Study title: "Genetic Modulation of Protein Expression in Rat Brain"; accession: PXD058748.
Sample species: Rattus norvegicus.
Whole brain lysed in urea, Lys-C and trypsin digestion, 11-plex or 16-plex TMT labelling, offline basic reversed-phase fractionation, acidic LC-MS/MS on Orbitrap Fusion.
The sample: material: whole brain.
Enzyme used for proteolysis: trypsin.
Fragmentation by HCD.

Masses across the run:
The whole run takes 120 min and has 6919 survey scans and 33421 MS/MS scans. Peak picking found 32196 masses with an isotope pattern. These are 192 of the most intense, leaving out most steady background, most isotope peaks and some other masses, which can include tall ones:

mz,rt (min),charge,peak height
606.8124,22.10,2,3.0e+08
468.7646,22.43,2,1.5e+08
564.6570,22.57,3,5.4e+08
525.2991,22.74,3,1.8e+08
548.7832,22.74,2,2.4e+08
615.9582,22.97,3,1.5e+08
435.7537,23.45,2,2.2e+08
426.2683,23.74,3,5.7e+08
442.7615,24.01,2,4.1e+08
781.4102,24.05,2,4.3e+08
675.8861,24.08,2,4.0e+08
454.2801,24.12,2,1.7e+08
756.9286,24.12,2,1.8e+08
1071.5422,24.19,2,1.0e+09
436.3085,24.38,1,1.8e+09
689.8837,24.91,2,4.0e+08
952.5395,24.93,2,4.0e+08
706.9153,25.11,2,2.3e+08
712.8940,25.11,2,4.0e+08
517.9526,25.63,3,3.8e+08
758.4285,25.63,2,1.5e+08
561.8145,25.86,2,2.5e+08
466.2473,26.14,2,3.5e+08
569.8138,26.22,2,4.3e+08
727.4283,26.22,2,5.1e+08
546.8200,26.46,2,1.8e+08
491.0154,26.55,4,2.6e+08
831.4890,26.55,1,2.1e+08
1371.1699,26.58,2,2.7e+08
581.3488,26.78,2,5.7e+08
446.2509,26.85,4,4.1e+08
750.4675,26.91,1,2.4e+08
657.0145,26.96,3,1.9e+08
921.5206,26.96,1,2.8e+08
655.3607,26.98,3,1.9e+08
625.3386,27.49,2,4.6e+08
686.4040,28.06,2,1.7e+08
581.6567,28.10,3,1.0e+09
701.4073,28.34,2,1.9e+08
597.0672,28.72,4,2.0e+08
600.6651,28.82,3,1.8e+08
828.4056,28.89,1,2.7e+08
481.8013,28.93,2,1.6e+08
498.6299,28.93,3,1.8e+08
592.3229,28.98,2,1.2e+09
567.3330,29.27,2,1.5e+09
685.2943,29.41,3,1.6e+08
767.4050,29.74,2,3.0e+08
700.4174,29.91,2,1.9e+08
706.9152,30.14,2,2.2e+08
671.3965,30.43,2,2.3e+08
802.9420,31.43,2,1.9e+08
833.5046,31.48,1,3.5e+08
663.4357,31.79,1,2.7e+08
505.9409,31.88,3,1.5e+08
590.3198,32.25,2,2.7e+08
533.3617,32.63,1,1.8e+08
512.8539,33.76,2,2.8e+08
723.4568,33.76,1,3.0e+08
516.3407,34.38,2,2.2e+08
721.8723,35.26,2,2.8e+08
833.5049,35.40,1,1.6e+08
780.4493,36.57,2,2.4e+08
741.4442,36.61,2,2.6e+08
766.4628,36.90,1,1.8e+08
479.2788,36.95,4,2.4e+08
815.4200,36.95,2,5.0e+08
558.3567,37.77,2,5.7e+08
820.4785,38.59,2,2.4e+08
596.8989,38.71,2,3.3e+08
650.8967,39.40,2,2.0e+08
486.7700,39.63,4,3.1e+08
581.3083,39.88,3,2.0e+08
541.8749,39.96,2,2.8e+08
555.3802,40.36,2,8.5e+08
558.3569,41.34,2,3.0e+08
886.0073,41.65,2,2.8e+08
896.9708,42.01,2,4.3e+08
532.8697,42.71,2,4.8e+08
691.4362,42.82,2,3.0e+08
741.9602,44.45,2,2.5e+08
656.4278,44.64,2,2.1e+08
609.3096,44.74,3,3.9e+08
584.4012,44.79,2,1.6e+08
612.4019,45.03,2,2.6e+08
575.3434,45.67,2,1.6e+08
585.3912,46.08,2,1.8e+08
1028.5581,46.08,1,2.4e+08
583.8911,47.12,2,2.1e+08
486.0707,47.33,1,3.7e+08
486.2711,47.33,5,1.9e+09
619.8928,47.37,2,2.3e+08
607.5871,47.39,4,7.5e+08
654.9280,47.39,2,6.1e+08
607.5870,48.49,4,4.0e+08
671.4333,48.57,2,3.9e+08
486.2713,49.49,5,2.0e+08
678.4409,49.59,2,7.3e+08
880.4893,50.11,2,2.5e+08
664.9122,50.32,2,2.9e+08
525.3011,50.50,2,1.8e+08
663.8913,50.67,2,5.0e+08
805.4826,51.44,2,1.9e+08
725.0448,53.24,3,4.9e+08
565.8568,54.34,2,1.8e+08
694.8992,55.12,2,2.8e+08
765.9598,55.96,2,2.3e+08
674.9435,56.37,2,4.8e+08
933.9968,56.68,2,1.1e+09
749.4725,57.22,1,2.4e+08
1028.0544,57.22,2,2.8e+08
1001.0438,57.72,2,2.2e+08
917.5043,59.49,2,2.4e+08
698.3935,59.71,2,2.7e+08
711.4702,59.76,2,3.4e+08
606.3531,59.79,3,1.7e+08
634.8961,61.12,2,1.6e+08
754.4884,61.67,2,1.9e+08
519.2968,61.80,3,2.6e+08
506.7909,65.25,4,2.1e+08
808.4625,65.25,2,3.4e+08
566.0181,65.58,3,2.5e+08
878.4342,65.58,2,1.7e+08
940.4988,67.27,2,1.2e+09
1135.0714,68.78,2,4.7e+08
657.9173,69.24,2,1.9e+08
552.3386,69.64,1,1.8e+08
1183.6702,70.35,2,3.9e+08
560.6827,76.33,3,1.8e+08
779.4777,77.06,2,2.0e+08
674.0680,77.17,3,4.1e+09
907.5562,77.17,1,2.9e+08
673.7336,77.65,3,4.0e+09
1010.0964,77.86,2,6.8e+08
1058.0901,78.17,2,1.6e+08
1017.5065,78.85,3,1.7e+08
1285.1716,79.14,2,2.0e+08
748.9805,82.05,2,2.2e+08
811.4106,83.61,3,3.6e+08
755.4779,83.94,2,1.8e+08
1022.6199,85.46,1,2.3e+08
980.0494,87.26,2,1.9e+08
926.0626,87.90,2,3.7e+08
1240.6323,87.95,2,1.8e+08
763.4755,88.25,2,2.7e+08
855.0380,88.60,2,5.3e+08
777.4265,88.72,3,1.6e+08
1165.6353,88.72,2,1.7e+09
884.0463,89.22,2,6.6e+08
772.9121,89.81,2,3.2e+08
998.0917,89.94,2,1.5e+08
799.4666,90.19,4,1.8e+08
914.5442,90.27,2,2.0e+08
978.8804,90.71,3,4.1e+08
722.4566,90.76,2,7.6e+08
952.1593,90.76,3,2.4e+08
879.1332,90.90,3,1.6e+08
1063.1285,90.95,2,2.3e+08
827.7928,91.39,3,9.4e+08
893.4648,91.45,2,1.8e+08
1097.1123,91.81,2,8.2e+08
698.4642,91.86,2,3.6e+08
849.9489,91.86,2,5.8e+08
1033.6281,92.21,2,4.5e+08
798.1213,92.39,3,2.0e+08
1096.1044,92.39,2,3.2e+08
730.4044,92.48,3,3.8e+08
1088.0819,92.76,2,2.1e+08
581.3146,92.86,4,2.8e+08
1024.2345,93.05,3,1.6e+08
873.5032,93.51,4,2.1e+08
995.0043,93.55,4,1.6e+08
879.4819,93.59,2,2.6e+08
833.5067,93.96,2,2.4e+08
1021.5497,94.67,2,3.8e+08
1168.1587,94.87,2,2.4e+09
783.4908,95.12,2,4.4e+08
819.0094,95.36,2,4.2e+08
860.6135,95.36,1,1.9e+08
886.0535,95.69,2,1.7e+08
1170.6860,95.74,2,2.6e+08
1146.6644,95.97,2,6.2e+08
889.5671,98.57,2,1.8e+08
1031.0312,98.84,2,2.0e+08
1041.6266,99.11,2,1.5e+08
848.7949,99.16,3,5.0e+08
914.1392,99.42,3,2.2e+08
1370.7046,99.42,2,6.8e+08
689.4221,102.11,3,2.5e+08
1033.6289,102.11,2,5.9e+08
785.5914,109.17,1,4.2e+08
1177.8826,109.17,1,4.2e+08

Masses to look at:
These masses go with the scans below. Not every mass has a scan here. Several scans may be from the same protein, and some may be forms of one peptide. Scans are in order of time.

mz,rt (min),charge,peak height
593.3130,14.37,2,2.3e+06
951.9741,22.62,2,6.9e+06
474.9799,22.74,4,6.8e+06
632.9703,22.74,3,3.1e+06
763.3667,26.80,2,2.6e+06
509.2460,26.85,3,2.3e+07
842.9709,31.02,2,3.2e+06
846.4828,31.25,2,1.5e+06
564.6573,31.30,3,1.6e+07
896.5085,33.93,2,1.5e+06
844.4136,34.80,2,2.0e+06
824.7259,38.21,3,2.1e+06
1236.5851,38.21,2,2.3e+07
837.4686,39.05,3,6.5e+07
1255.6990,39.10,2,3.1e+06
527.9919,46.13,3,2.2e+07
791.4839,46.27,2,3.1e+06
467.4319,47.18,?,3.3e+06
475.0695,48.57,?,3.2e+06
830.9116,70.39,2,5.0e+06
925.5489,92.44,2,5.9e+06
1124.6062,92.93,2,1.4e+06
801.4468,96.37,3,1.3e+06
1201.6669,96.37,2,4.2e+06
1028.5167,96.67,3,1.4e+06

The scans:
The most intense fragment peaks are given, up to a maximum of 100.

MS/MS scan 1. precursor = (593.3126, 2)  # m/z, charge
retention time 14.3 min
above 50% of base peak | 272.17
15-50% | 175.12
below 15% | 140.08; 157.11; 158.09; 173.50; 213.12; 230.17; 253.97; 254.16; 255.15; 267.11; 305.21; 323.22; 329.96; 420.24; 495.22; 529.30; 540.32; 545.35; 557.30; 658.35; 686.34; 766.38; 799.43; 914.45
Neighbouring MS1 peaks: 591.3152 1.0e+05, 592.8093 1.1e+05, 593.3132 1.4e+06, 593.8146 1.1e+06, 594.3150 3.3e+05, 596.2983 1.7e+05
Call: [TMTpro]-DHELDPR (0.85)
Fragment matches:
- 272.17: y2
- 175.12: y1
- 914.45: b5
- 420.24: b1
- 255.15: y2-17
- 686.34: b3
- 254.16: y2-18
- 557.30: b2
- 158.09: y1-17
- 799.43: b4
- 529.30: a2
- 766.38: y6
- 495.22: int. HELD
- 658.35: a3
- 305.21: whole tag
- 157.11: y1-18
- 267.11: int. HE

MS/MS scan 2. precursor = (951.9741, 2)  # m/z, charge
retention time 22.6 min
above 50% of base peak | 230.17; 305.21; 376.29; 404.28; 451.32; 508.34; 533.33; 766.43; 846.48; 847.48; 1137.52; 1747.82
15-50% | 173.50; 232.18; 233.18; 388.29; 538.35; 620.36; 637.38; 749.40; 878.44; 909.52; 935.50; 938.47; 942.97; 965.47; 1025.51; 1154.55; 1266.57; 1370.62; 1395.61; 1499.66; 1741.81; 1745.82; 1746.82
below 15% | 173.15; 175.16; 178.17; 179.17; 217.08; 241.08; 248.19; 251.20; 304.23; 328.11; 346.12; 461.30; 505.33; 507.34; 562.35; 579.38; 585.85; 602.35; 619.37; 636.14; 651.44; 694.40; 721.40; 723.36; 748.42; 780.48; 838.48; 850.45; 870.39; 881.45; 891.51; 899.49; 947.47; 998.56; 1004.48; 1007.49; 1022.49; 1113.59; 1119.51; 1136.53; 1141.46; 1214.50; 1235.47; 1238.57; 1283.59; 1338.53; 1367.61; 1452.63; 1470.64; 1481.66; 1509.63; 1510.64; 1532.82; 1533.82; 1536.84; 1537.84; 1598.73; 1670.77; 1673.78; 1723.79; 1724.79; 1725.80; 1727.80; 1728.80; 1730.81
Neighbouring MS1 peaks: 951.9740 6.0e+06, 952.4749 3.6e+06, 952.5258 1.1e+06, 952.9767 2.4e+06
Call: [TMTpro]-VESEESGDEEGK[TMTpro] (0.99)
Fragment matches:
- 508.34: y2
- 404.28: b1
- 305.21: whole tag
- 451.32: y1
- 1137.52: b8
- 766.43: y4
- 533.33: b2
- 376.29: a1
- 1025.51: y7
- 878.44: b5
- 637.38: y3
- 749.40: b4
- 938.47: y6
- 1395.61: b10
- 620.36: b3
- 942.97: parent-18^2
- 1370.62: y10
- 1499.66: y11
- 1266.57: b9
- 965.47: b6
- 1154.55: y8
- 748.42: y4-18
- 721.40: a4
- 881.45: y5
- 850.45: a5
- 1283.59: y9
- 1452.63: b11
- 619.37: y3-18
- 505.33: a2
- 1481.66: y11-18
- 1136.53: y8-18
- 1007.49: y7-18
- 1367.61: a10
- 1119.51: b8-18
- 346.12: int. ESE
- 602.35: b3-18
- 1022.49: b7
- 947.47: b6-18
- 217.08: int. ES
- 1238.57: a9
- 328.11: int. ESE-18
- 1004.48: b7-18

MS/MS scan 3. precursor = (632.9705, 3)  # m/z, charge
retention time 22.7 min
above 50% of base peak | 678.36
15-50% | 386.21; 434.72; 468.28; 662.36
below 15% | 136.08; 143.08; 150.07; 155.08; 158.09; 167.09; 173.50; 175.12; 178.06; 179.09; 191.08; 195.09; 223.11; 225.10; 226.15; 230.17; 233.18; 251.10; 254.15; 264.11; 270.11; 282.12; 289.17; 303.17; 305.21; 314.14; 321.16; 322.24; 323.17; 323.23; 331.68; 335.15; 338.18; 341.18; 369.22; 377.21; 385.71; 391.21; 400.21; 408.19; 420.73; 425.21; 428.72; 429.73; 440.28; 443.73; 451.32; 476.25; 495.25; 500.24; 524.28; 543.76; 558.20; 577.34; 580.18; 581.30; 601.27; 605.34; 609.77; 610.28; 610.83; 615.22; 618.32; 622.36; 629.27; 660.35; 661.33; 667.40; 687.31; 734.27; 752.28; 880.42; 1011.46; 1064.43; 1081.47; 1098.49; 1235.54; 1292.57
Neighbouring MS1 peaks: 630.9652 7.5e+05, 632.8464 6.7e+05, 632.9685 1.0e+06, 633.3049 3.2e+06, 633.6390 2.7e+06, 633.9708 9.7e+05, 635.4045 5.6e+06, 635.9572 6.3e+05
Call: [TMTpro]-YHGHSMSDPGVSYR (0.99)
Fragment matches:
- 678.36: y6
- 468.28: b1
- 434.72: b5-18^2
- 662.36: b3
- 605.34: b2
- 443.73: b5^2
- 400.21: b4^2
- 175.12: y1
- 1098.49: y10
- 167.09: int. HG-28
- 195.09: int. HG
- 440.28: a1
- 610.28: b8^2
- 577.34: a2
- 661.33: y6-17
- 601.27: b8-18^2
- 303.17: b2^2
- 880.42: y8
- 254.15: int. PGV
- 225.10: int. HS
- 1011.46: y9
- 305.21: whole tag
- 660.35: y6-18
- 581.30: y5
- 155.08: int. PG
- 331.68: b3^2
- 136.08: Imm-Y
- 223.11: int. SY-28
- 425.21: y3
- 158.09: y1-17
- 282.12: int. GHS
- 341.18: int. PGVS
- 338.18: y2
- 408.19: y3-17
- 270.11: int. DPG
- 687.31: b10^2
- 1292.57: y12
- 264.11: int. GHS-18
- 321.16: y2-17
- 251.10: int. SY
- 543.76: b7-18^2
- 1235.54: y11
- 500.24: b6-18^2
- 391.21: b4-18^2
- 524.28: y4

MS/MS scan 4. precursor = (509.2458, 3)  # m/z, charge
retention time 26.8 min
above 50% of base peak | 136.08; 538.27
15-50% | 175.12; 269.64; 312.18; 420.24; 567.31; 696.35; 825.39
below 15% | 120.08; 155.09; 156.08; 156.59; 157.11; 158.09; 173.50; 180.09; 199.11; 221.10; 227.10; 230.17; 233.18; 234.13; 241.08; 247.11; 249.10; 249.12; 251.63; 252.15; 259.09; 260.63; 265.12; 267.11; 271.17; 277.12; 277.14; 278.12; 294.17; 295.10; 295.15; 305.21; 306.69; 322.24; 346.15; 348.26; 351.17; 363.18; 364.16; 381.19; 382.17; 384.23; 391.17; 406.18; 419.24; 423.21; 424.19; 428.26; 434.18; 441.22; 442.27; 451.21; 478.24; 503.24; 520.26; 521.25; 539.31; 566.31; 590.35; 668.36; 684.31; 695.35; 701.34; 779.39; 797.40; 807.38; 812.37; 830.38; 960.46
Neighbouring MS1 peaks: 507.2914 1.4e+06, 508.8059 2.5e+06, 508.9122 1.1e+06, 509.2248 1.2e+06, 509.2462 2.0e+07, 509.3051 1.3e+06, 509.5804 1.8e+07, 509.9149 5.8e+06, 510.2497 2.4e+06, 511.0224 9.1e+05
Call: [TMTpro]-DFEEYPEHR (0.99)
Fragment matches:
- 136.08: Imm-Y
- 538.27: y4
- 420.24: b1
- 312.18: y2
- 696.35: b3
- 175.12: y1
- 567.31: b2
- 825.39: b4
- 269.64: y4^2
- 441.22: y3
- 120.08: Imm-F
- 701.34: y5
- 539.31: a2
- 797.40: a4
- 668.36: a3
- 295.15: y2-17
- 521.25: y4-17
- 830.38: y6
- 364.16: int. PEH
- 158.09: y1-17
- 249.10: int. EH-18
- 199.11: int. PE-28
- 241.08: int. EE-18
- 305.21: whole tag
- 294.17: y2-18
- 267.11: int. EH
- 423.21: y3-18
- 227.10: int. PE
- 424.19: y3-17
- 520.26: y4-18
- 812.37: y6-18
- 156.59: y2^2
- 277.12: int. FE
- 157.11: y1-18
- 259.09: int. EE
- 351.17: y5^2
- 346.15: int. PEH-18
- 807.38: b4-18
- 260.63: y4-18^2
- 249.12: int. FE-28
- 684.31: y5-17

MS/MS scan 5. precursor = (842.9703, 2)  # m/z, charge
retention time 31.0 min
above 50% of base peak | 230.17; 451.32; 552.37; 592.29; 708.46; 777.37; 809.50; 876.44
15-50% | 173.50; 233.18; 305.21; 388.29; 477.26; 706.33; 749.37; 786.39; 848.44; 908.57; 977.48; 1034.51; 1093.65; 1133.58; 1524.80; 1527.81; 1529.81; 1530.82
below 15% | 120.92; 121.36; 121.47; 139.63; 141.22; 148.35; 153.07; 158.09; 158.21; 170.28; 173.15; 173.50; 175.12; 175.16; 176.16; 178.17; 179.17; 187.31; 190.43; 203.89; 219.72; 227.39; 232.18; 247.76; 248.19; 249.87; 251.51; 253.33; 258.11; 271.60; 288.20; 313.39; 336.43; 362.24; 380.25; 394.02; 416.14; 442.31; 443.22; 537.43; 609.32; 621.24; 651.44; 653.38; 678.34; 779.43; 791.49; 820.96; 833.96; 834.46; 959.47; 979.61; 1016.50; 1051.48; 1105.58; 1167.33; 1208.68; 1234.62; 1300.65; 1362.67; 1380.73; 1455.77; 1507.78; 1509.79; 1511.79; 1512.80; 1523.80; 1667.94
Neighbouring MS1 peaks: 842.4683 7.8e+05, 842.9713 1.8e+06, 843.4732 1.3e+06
Call: [TMTpro]-GDDNAVTGVTK[TMTpro] (0.99)
Fragment matches:
- 552.37: y2
- 451.32: y1
- 777.37: b5
- 809.50: y5
- 592.29: b3
- 876.44: b6
- 708.46: y4
- 706.33: b4
- 305.21: whole tag
- 477.26: b2
- 1034.51: b8
- 1133.58: b9
- 848.44: a6
- 749.37: a5
- 977.48: b7
- 908.57: y6
- 1093.65: y8
- 834.46: parent-17^2
- 651.44: y3
- 979.61: y7
- 959.47: b7-18
- 362.24: b1
- 1208.68: y9
- 833.96: parent-18^2
- 1234.62: b10
- 678.34: a4
- 1105.58: a9
- 1016.50: b8-18
- 791.49: y5-18
- 416.14: int. DDNA

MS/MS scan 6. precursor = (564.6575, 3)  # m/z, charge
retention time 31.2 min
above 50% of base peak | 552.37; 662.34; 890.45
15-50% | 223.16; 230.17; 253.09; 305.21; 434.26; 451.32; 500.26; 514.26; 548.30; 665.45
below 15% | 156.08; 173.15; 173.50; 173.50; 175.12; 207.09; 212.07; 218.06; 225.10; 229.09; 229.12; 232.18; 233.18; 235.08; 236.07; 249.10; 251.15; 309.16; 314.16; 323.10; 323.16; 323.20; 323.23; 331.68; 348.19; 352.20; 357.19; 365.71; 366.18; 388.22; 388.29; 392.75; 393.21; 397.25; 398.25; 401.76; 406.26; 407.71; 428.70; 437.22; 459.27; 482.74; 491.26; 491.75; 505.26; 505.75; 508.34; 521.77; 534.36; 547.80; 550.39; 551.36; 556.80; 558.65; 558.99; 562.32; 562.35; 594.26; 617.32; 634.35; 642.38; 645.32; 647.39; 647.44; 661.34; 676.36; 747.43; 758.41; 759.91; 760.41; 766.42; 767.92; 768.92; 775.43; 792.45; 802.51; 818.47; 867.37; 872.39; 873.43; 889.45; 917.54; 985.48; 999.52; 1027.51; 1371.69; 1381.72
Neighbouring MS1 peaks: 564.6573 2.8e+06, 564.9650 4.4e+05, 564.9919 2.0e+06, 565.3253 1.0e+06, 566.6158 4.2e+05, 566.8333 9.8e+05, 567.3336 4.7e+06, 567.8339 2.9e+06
Call: [TMTpro]-ENNIDHITK[TMTpro] (0.99)
Fragment matches:
- 552.37: y2
- 890.45: b5
- 662.34: b3
- 451.32: y1
- 665.45: y3
- 514.26: b6^2
- 434.26: b1
- 548.30: b2
- 253.09: int. DH
- 223.16: int. HI-28
- 305.21: whole tag
- 775.43: b4
- 225.10: int. DH-28
- 251.15: int. HI
- 401.76: y4^2
- 802.51: y4
- 634.35: a3
- 917.54: y5
- 747.43: a4
- 366.18: int. IDH
- 1027.51: b6
- 873.43: b5-17
- 645.32: b3-17
- 534.36: y2-18
- 406.26: a1
- 505.26: b6-18^2
- 999.52: a6
- 229.09: int. NN
- 505.75: b6-17^2
- 392.75: y4-18^2
- 558.99: parent-17^3
- 647.44: y3-18
- 758.41: b4-17
- 558.65: parent-18^3
- 459.27: y5^2
- 229.12: int. ID
- 352.20: int. HIT

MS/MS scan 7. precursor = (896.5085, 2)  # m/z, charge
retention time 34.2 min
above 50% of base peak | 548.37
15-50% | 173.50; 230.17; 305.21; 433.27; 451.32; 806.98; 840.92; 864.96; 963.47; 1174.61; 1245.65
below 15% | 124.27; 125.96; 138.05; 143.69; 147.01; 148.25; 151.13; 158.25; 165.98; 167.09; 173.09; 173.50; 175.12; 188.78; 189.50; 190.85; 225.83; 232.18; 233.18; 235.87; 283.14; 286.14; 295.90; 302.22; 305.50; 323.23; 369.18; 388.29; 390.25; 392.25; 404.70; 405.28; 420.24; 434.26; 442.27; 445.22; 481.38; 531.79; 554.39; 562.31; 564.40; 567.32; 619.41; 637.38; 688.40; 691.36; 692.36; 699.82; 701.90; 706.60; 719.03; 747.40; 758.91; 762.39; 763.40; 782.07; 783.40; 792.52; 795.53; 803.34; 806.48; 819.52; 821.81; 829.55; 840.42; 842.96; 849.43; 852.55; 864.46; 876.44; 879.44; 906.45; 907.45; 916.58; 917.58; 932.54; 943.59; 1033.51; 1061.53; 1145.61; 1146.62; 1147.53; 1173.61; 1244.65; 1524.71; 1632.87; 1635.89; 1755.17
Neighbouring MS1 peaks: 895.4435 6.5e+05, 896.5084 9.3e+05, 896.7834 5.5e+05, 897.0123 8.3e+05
Call: [TMTpro]-QEEASGGPLAPK[TMTpro] (0.99)
Fragment matches:
- 548.37: y2
- 451.32: y1
- 433.27: b1
- 305.21: whole tag
- 963.47: b7
- 849.43: b5
- 1173.61: b9
- 562.31: b2
- 619.41: y3
- 1244.65: b10
- 405.28: a1
- 691.36: b3
- 829.55: y5
- 762.39: b4
- 1145.61: a9
- 943.59: y7
- 906.45: b6

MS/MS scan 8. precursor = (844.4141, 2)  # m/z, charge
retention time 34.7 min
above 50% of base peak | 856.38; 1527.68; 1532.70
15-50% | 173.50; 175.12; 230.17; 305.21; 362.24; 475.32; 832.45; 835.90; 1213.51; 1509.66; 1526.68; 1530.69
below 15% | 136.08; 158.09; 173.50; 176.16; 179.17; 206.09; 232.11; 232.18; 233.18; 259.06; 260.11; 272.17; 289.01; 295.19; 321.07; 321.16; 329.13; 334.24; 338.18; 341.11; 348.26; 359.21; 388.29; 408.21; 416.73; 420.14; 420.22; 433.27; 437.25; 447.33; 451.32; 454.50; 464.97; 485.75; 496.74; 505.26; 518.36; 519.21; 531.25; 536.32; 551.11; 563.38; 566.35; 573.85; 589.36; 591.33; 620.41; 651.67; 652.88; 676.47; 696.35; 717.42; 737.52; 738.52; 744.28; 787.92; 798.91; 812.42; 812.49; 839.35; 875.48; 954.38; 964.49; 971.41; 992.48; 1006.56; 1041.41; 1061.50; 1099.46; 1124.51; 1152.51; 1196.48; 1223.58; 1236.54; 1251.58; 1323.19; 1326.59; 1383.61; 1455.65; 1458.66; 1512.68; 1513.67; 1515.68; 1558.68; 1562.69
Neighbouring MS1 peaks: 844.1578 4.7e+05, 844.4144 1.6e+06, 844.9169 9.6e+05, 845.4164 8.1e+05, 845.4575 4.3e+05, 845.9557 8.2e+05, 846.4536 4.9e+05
Call: [TMTpro]-GLNQDC[Carbamidomethyl]C[Carbamidomethyl]VVYR (0.99)
Fragment matches:
- 856.38: y6
- 175.12: y1
- 362.24: b1
- 832.45: b5
- 475.32: b2
- 305.21: whole tag
- 835.90: parent-17^2
- 1213.51: y9
- 971.41: y7
- 420.14: int. C[Carbamidomethyl]C[Carbamidomethyl]V
- 321.16: y2-17
- 589.36: b3
- 338.18: y2
- 717.42: b4
- 447.33: a2
- 1099.46: y8
- 536.32: y4
- 992.48: b6
- 696.35: y5
- 954.38: y7-17
- 839.35: y6-17
- 1152.51: b7
- 437.25: y3
- 136.08: Imm-Y
- 158.09: y1-17
- 1251.58: b8
- 1124.51: a7
- 1223.58: a8
- 964.49: a6
- 1196.48: y9-17
- 420.22: y3-17
- 334.24: a1
- 1326.59: y10
- 519.21: int. C[Carbamidomethyl]C[Carbamidomethyl]VV

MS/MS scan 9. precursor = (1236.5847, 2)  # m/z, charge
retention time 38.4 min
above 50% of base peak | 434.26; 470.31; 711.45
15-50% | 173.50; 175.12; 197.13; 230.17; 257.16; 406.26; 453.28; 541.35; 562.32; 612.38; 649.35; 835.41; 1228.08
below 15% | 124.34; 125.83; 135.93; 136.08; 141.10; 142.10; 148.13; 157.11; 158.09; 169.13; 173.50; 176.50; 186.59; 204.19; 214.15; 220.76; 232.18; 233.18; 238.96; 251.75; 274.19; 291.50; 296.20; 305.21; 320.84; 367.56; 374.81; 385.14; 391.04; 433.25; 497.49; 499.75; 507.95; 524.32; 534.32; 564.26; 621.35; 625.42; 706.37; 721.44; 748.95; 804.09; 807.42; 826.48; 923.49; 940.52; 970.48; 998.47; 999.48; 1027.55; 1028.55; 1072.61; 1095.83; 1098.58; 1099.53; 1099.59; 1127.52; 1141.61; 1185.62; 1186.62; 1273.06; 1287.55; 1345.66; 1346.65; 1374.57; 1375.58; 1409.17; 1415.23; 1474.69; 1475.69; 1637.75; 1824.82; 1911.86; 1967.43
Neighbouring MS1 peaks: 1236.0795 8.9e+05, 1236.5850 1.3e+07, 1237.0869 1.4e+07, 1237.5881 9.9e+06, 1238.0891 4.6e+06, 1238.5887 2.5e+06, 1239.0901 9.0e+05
Call: [TMTpro]-EQSGEYEC[Carbamidomethyl]SASNDVAAPVVR (0.99)
Fragment matches:
- 711.45: y7
- 434.26: b1
- 470.31: y4
- 175.12: y1
- 562.32: b2
- 835.41: b5
- 453.28: y4-17
- 649.35: b3
- 541.35: y5
- 406.26: a1
- 1228.08: parent-17^2
- 612.38: y6
- 197.13: int. PV
- 257.16: y2-17
- 706.37: b4
- 1346.65: y13+i
- 1186.62: y12+i
- 305.21: whole tag
- 169.13: int. PV-28
- 1127.52: b7
- 621.35: a3
- 534.32: a2
- 1345.66: y13
- 826.48: y8
- 999.48: b6+i
- 1185.62: y12
- 998.47: b6
- 1475.69: y14+i
- 940.52: y9
- 807.42: a5
- 296.20: int. PVV
- 274.19: y2
- 1027.55: y10
- 1474.69: y14
- 524.32: y5-17
- 1375.58: b9+i
- 923.49: y9-17
- 1098.58: y11
- 1099.53: a7
- 1287.55: b8
- 1637.75: y15
- 970.48: a6
- 1374.57: b9
- 158.09: y1-17
- 136.08: Imm-Y
- 157.11: y1-18

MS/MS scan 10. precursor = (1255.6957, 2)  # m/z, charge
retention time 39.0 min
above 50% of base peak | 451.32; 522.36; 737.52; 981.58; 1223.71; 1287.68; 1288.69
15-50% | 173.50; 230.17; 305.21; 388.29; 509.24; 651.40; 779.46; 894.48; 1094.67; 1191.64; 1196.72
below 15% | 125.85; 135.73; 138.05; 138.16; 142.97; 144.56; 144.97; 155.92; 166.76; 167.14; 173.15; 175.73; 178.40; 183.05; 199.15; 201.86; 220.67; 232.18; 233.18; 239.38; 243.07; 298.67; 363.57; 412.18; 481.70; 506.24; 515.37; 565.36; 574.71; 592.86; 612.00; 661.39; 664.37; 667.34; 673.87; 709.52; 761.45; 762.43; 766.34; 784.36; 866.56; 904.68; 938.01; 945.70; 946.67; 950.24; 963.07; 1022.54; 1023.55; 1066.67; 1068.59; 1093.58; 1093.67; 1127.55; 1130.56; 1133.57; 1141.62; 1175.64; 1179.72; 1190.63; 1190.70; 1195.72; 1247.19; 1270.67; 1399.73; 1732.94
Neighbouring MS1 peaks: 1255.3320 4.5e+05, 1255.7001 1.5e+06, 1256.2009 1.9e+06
Call: [TMTpro]-K[TMTpro]EDLEPPAQDQEAK[TMTpro] (0.99)
Fragment matches:
- 1288.69: y9+i
- 981.58: b3
- 451.32: y1
- 1223.71: b5
- 1287.68: y9
- 522.36: y2
- 737.52: b1
- 779.46: y4
- 305.21: whole tag
- 1094.67: b4
- 651.40: y3
- 509.24: int. PPAQD
- 894.48: y5
- 1191.64: y8+i
- 1247.19: parent-17^2
- 1195.72: a5
- 866.56: b2
- 1190.63: y8
- 1066.67: a4
- 1093.58: y7
- 709.52: a1
- 762.43: y4-17
- 761.45: y4-18
- 1022.54: y6
- 412.18: int. PAQD

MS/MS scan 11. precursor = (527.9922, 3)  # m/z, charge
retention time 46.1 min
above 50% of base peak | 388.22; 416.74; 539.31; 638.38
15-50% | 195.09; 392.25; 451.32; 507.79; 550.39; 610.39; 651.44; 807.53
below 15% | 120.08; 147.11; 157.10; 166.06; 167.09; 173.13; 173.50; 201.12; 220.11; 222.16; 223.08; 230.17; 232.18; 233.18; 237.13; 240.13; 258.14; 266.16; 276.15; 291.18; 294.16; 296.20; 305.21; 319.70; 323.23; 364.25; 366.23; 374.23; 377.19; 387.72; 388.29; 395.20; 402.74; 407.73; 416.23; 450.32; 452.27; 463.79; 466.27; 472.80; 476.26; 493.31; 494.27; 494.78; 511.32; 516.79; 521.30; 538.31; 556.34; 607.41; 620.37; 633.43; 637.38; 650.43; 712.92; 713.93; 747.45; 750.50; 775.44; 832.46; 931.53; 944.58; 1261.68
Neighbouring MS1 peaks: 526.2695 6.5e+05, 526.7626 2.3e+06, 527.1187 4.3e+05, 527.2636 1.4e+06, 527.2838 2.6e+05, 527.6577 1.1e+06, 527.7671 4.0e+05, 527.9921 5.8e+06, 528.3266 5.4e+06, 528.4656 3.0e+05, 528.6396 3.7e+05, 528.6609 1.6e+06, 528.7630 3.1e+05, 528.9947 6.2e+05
Call: [TMTpro]-SFVHGVTVK[TMTpro] (0.99)
Fragment matches:
- 638.38: b3
- 416.74: b5^2
- 539.31: b2
- 388.22: b4^2
- 451.32: y1
- 651.44: y3
- 610.39: a3
- 392.25: b1
- 550.39: y2
- 507.79: b7-18^2
- 807.53: y5
- 195.09: int. HG
- 511.32: a2
- 305.21: whole tag
- 750.50: y4
- 521.30: b2-18
- 472.80: y6^2
- 466.27: b6^2
- 294.16: int. VHG
- 173.13: int. VT-28
- 775.44: b4
- 832.46: b5
- 944.58: y6
- 258.14: int. GVT
- 120.08: Imm-F
- 167.09: int. HG-28
- 240.13: int. GVT-18
- 516.79: b7^2
- 747.45: a4
- 237.13: int. VH
- 395.20: int. HGVT
- 407.73: b5-18^2
- 931.53: b6
- 620.37: b3-18
- 633.43: y3-18
- 463.79: y6-18^2
- 364.25: a1
- 157.10: int. GV
- 201.12: int. VT

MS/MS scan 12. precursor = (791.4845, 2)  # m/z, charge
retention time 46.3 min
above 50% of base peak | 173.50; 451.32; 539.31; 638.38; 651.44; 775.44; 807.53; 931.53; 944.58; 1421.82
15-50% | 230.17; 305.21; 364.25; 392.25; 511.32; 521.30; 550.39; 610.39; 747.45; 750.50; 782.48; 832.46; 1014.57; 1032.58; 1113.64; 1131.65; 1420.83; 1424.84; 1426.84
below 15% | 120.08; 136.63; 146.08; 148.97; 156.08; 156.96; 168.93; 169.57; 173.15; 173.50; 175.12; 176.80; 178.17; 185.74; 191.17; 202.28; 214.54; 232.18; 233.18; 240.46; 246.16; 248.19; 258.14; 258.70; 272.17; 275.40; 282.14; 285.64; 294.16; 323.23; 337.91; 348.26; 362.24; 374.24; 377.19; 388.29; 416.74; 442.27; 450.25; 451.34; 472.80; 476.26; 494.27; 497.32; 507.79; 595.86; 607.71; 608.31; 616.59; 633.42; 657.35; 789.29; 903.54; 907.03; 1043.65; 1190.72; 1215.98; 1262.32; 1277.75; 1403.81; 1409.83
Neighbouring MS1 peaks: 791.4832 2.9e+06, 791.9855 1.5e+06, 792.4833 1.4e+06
The same neutral mass as scan 11, in a different charge state and at about the same time. Recurring here: scan 11's b6, y1, y2, y3, y4, y5, y6 and y6^2.
Call: [TMTpro]-SFVHGVTVK[TMTpro] (0.99)
Fragment matches:
- 451.32: y1
- 807.53: y5
- 539.31: b2
- 638.38: b3
- 775.44: b4
- 931.53: b6
- 944.58: y6
- 651.44: y3
- 392.25: b1
- 832.46: b5
- 550.39: y2
- 305.21: whole tag
- 610.39: a3
- 747.45: a4
- 511.32: a2
- 1032.58: b7
- 1131.65: b8
- 750.50: y4
- 1014.57: b7-18
- 521.30: b2-18
- 364.25: a1
- 782.48: parent-18^2
- 1113.64: b8-18
- 903.54: a6
- 1043.65: y7
- 507.79: b7-18^2
- 416.74: b5^2
- 294.16: int. VHG
- 1190.72: y8
- 472.80: y6^2
- 258.14: int. GVT
- 595.86: y8^2
- 633.42: y3-18
- 120.08: Imm-F

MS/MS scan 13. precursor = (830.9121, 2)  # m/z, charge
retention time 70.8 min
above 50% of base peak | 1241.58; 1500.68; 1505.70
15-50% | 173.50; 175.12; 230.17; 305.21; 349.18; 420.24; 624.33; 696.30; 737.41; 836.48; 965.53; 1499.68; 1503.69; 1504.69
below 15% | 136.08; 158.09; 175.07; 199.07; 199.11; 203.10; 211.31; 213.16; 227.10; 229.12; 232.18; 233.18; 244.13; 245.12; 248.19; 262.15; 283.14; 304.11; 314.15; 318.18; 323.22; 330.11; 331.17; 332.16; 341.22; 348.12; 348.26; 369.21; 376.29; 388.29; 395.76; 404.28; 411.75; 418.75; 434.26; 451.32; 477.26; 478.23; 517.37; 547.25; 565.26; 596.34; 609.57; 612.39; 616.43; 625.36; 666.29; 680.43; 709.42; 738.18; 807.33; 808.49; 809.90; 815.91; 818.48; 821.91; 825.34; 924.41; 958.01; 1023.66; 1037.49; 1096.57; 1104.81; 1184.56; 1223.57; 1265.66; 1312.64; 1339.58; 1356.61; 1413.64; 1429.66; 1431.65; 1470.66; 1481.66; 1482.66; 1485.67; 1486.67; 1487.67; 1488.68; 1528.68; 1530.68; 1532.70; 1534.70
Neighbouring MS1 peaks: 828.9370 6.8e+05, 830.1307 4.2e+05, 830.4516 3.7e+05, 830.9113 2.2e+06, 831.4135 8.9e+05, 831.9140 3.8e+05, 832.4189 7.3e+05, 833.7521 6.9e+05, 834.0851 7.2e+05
Call: [TMTpro]-DGFLVEMSESSR (0.99)
Fragment matches:
- 1241.58: y11
- 349.18: y3
- 737.41: b4
- 420.24: b1
- 696.30: y6
- 175.12: y1
- 624.33: b3
- 965.53: b6
- 836.48: b5
- 305.21: whole tag
- 332.16: y3-17
- 596.34: a3
- 158.09: y1-17
- 477.26: b2
- 924.41: y8
- 1037.49: y9
- 825.34: y7
- 565.26: y5
- 262.15: y2
- 821.91: parent-18^2
- 245.12: y2-17
- 1096.57: b7
- 1223.57: y11-18
- 318.18: int. GFL
- 330.11: int. EMS-18
- 1184.56: y10
- 478.23: y4
- 818.48: b5-18
- 808.49: a5
- 213.16: int. LV
- 348.12: int. EMS
- 1312.64: b9
- 229.12: int. VE
- 807.33: y7-18
- 709.42: a4
- 331.17: y3-18
- 547.25: y5-18
- 304.11: int. SES
- 175.07: int. SS

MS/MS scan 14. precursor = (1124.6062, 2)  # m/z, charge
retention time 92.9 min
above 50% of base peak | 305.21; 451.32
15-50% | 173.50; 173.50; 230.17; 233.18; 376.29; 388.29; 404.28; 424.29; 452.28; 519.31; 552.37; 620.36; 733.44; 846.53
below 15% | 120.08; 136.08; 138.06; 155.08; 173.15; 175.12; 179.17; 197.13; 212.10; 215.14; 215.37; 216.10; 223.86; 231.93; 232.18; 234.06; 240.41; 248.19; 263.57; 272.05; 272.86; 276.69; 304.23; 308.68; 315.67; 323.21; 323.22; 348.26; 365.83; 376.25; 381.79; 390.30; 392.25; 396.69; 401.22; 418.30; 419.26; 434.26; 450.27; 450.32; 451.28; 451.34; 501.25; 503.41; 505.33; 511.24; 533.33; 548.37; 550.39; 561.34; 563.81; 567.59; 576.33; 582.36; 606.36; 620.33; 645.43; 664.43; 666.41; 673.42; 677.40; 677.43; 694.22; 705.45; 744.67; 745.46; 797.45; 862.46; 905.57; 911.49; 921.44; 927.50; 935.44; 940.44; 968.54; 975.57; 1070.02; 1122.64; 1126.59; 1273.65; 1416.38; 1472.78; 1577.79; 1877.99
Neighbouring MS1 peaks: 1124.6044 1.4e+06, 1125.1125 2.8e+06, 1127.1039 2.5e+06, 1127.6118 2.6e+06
Call: [TMTpro]-VDTILEFSQNMNTK[TMTpro] (0.99)
Fragment matches:
- 451.32: y1
- 305.21: whole tag
- 620.36: b3
- 519.31: b2
- 733.44: b4
- 404.28: b1
- 376.29: a1
- 552.37: y2
- 846.53: b5
- 975.57: b6
- 666.41: y3
- 911.49: y5
- 120.08: Imm-F
- 797.45: y4
- 705.45: a4
- 1273.65: y8
- 1126.59: y7
- 1122.64: b7

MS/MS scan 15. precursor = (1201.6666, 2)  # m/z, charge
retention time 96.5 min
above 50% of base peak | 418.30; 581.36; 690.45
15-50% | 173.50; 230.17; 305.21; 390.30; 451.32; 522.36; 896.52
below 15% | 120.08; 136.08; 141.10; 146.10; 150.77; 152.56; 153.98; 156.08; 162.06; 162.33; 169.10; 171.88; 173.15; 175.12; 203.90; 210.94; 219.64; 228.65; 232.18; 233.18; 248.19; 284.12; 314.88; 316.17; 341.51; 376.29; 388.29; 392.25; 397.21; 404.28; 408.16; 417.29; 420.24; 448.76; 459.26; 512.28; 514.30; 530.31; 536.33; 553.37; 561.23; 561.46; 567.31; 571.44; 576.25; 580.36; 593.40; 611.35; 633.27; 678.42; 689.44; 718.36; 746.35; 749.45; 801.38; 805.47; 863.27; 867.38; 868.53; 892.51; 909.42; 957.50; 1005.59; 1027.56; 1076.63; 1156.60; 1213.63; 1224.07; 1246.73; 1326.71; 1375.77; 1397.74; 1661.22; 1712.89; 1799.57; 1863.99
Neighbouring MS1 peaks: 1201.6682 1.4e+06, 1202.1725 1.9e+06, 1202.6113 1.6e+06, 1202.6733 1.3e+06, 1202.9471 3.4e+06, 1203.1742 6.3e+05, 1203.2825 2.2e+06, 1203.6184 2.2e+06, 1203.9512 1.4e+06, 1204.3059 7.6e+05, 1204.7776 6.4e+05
Call: [TMTpro]-LYPAFMEGIALSDPAAK[TMTpro] (0.99)
Fragment matches:
- 690.45: y4
- 418.30: b1
- 581.36: b2
- 451.32: y1
- 305.21: whole tag
- 390.30: a1
- 522.36: y2
- 896.52: b5
- 749.45: b4
- 892.51: y6
- 1213.63: b8
- 553.37: a2
- 1027.56: b6
- 805.47: y5
- 1076.63: y8
- 316.17: int. PAF
- 633.27: int. PAFMEG
- 1156.60: b7
- 868.53: a5
- 1326.71: b9
- 576.25: int. PAFME
- 1005.59: y7
- 284.12: int. DPA
- 1712.89: b13
- 593.40: y3
- 678.42: b3
- 1397.74: b10
- 1375.77: y11
- 1246.73: y10
- 530.31: y8-17^2
- 120.08: Imm-F
- 408.16: int. FME
- 141.10: int. PA-28
- 169.10: int. PA
- 136.08: Imm-Y

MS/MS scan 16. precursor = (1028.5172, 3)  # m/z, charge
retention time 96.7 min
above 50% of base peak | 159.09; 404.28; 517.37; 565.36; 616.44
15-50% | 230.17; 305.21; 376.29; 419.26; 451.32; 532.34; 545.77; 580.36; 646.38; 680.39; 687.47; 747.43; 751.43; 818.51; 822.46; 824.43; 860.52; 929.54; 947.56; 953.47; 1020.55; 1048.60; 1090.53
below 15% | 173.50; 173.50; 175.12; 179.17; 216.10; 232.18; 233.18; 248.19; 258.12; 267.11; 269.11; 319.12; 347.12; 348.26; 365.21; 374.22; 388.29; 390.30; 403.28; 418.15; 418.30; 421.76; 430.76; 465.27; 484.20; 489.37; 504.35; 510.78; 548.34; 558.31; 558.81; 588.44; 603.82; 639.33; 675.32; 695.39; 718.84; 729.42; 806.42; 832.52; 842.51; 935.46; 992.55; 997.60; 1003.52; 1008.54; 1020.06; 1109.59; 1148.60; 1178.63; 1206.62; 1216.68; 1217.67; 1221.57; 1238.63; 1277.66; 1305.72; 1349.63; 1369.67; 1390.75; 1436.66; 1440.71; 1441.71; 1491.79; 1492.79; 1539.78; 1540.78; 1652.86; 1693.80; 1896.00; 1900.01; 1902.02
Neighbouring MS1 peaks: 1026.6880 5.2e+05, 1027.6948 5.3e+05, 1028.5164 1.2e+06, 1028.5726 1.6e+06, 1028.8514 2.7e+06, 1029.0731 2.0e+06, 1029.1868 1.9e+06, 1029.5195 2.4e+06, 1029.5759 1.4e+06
Call: [TMTpro]-NLNTLC[Carbamidomethyl]WAIGSISGAMHEEDEK[TMTpro] (0.99)
Fragment matches:
- 159.09: Imm-W
- 451.32: y1
- 305.21: whole tag
- 1020.55: b6
- 860.52: b5
- 747.43: b4
- 953.47: y5
- 545.77: y6^2
- 580.36: y2
- 646.38: b3
- 419.26: b1
- 824.43: y4
- 1090.53: y6
- 532.34: b2
- 1277.66: b8
- 695.39: y3
- 1436.66: y10
- 718.84: y10^2
- 729.42: b4-18
- 418.15: int. C[Carbamidomethyl]WA
- 1206.62: b7
- 1390.75: b9
- 992.55: a6
- 806.42: y4-18
- 832.52: a5
- 504.35: a2
- 1221.57: y7
- 842.51: b5-18
- 1693.80: y13
- 935.46: y5-18
- 675.32: y9^2
- 1349.63: y9
- 216.10: int. SGA
- 1178.63: a7
- 1003.52: b6-17

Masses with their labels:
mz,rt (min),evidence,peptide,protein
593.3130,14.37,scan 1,[TMTpro]-DHELDPR,Tsc1
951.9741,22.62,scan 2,[TMTpro]-VESEESGDEEGK[TMTpro],Ppp1r7
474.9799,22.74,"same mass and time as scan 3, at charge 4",[TMTpro]-YHGHSMSDPGVSYR,Pdha1
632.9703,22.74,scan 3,[TMTpro]-YHGHSMSDPGVSYR,Pdha1
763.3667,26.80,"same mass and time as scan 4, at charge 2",[TMTpro]-DFEEYPEHR,Xpo1
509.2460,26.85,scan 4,[TMTpro]-DFEEYPEHR,Xpo1
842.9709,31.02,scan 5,[TMTpro]-GDDNAVTGVTK[TMTpro],Gabrb2
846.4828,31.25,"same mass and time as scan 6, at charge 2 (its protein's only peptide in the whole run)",[TMTpro]-ENNIDHITK[TMTpro],Acbd6 (rests on one peptide)
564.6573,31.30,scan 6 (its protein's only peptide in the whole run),[TMTpro]-ENNIDHITK[TMTpro],Acbd6 (rests on one peptide)
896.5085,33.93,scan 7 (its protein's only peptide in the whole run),[TMTpro]-QEEASGGPLAPK[TMTpro],Vasp (rests on one peptide)
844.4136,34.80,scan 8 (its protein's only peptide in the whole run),[TMTpro]-GLNQDC[Carbamidomethyl]C[Carbamidomethyl]VVYR,Araf (rests on one peptide)
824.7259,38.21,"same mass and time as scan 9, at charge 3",[TMTpro]-EQSGEYEC[Carbamidomethyl]SASNDVAAPVVR,Ntm
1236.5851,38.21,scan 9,[TMTpro]-EQSGEYEC[Carbamidomethyl]SASNDVAAPVVR,Ntm
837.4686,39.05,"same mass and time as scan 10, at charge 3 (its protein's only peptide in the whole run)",[TMTpro]-K[TMTpro]EDLEPPAQDQEAK[TMTpro],Sncg (rests on one peptide)
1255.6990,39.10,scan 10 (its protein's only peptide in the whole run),[TMTpro]-K[TMTpro]EDLEPPAQDQEAK[TMTpro],Sncg (rests on one peptide)
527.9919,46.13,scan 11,[TMTpro]-SFVHGVTVK[TMTpro],Gabrb2 (or a close relative)
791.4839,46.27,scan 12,[TMTpro]-SFVHGVTVK[TMTpro],Gabrb2 (or a close relative)
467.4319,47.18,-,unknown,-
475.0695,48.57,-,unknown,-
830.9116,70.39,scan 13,[TMTpro]-DGFLVEMSESSR,Abr
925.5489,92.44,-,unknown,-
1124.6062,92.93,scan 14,[TMTpro]-VDTILEFSQNMNTK[TMTpro],Xpo1
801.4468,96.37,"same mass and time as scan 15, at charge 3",[TMTpro]-LYPAFMEGIALSDPAAK[TMTpro],Abr
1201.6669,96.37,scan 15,[TMTpro]-LYPAFMEGIALSDPAAK[TMTpro],Abr
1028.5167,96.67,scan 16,[TMTpro]-NLNTLC[Carbamidomethyl]WAIGSISGAMHEEDEK[TMTpro],Xpo1

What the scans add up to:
- Scans 4, 14 and 16: 3 peptides of Exportin-1 (Xpo1, Q80U96). These scans cover residues 63-76, 493-514 and 837-845 of its 1071 residues.
- Scans 5, 11 and 12: 2 peptides of Gamma-aminobutyric acid receptor subunit beta-2 (Gabrb2, P63138). These scans cover residues 128-136 and 194-204 of its 474 residues. 1 of the peptides could also come from a close relative.
- Scans 13 and 15: 2 peptides of Active breakpoint cluster region-related protein (Abr, A0A0G2JTR4). These scans cover residues 305-316 and 737-753 of its 859 residues.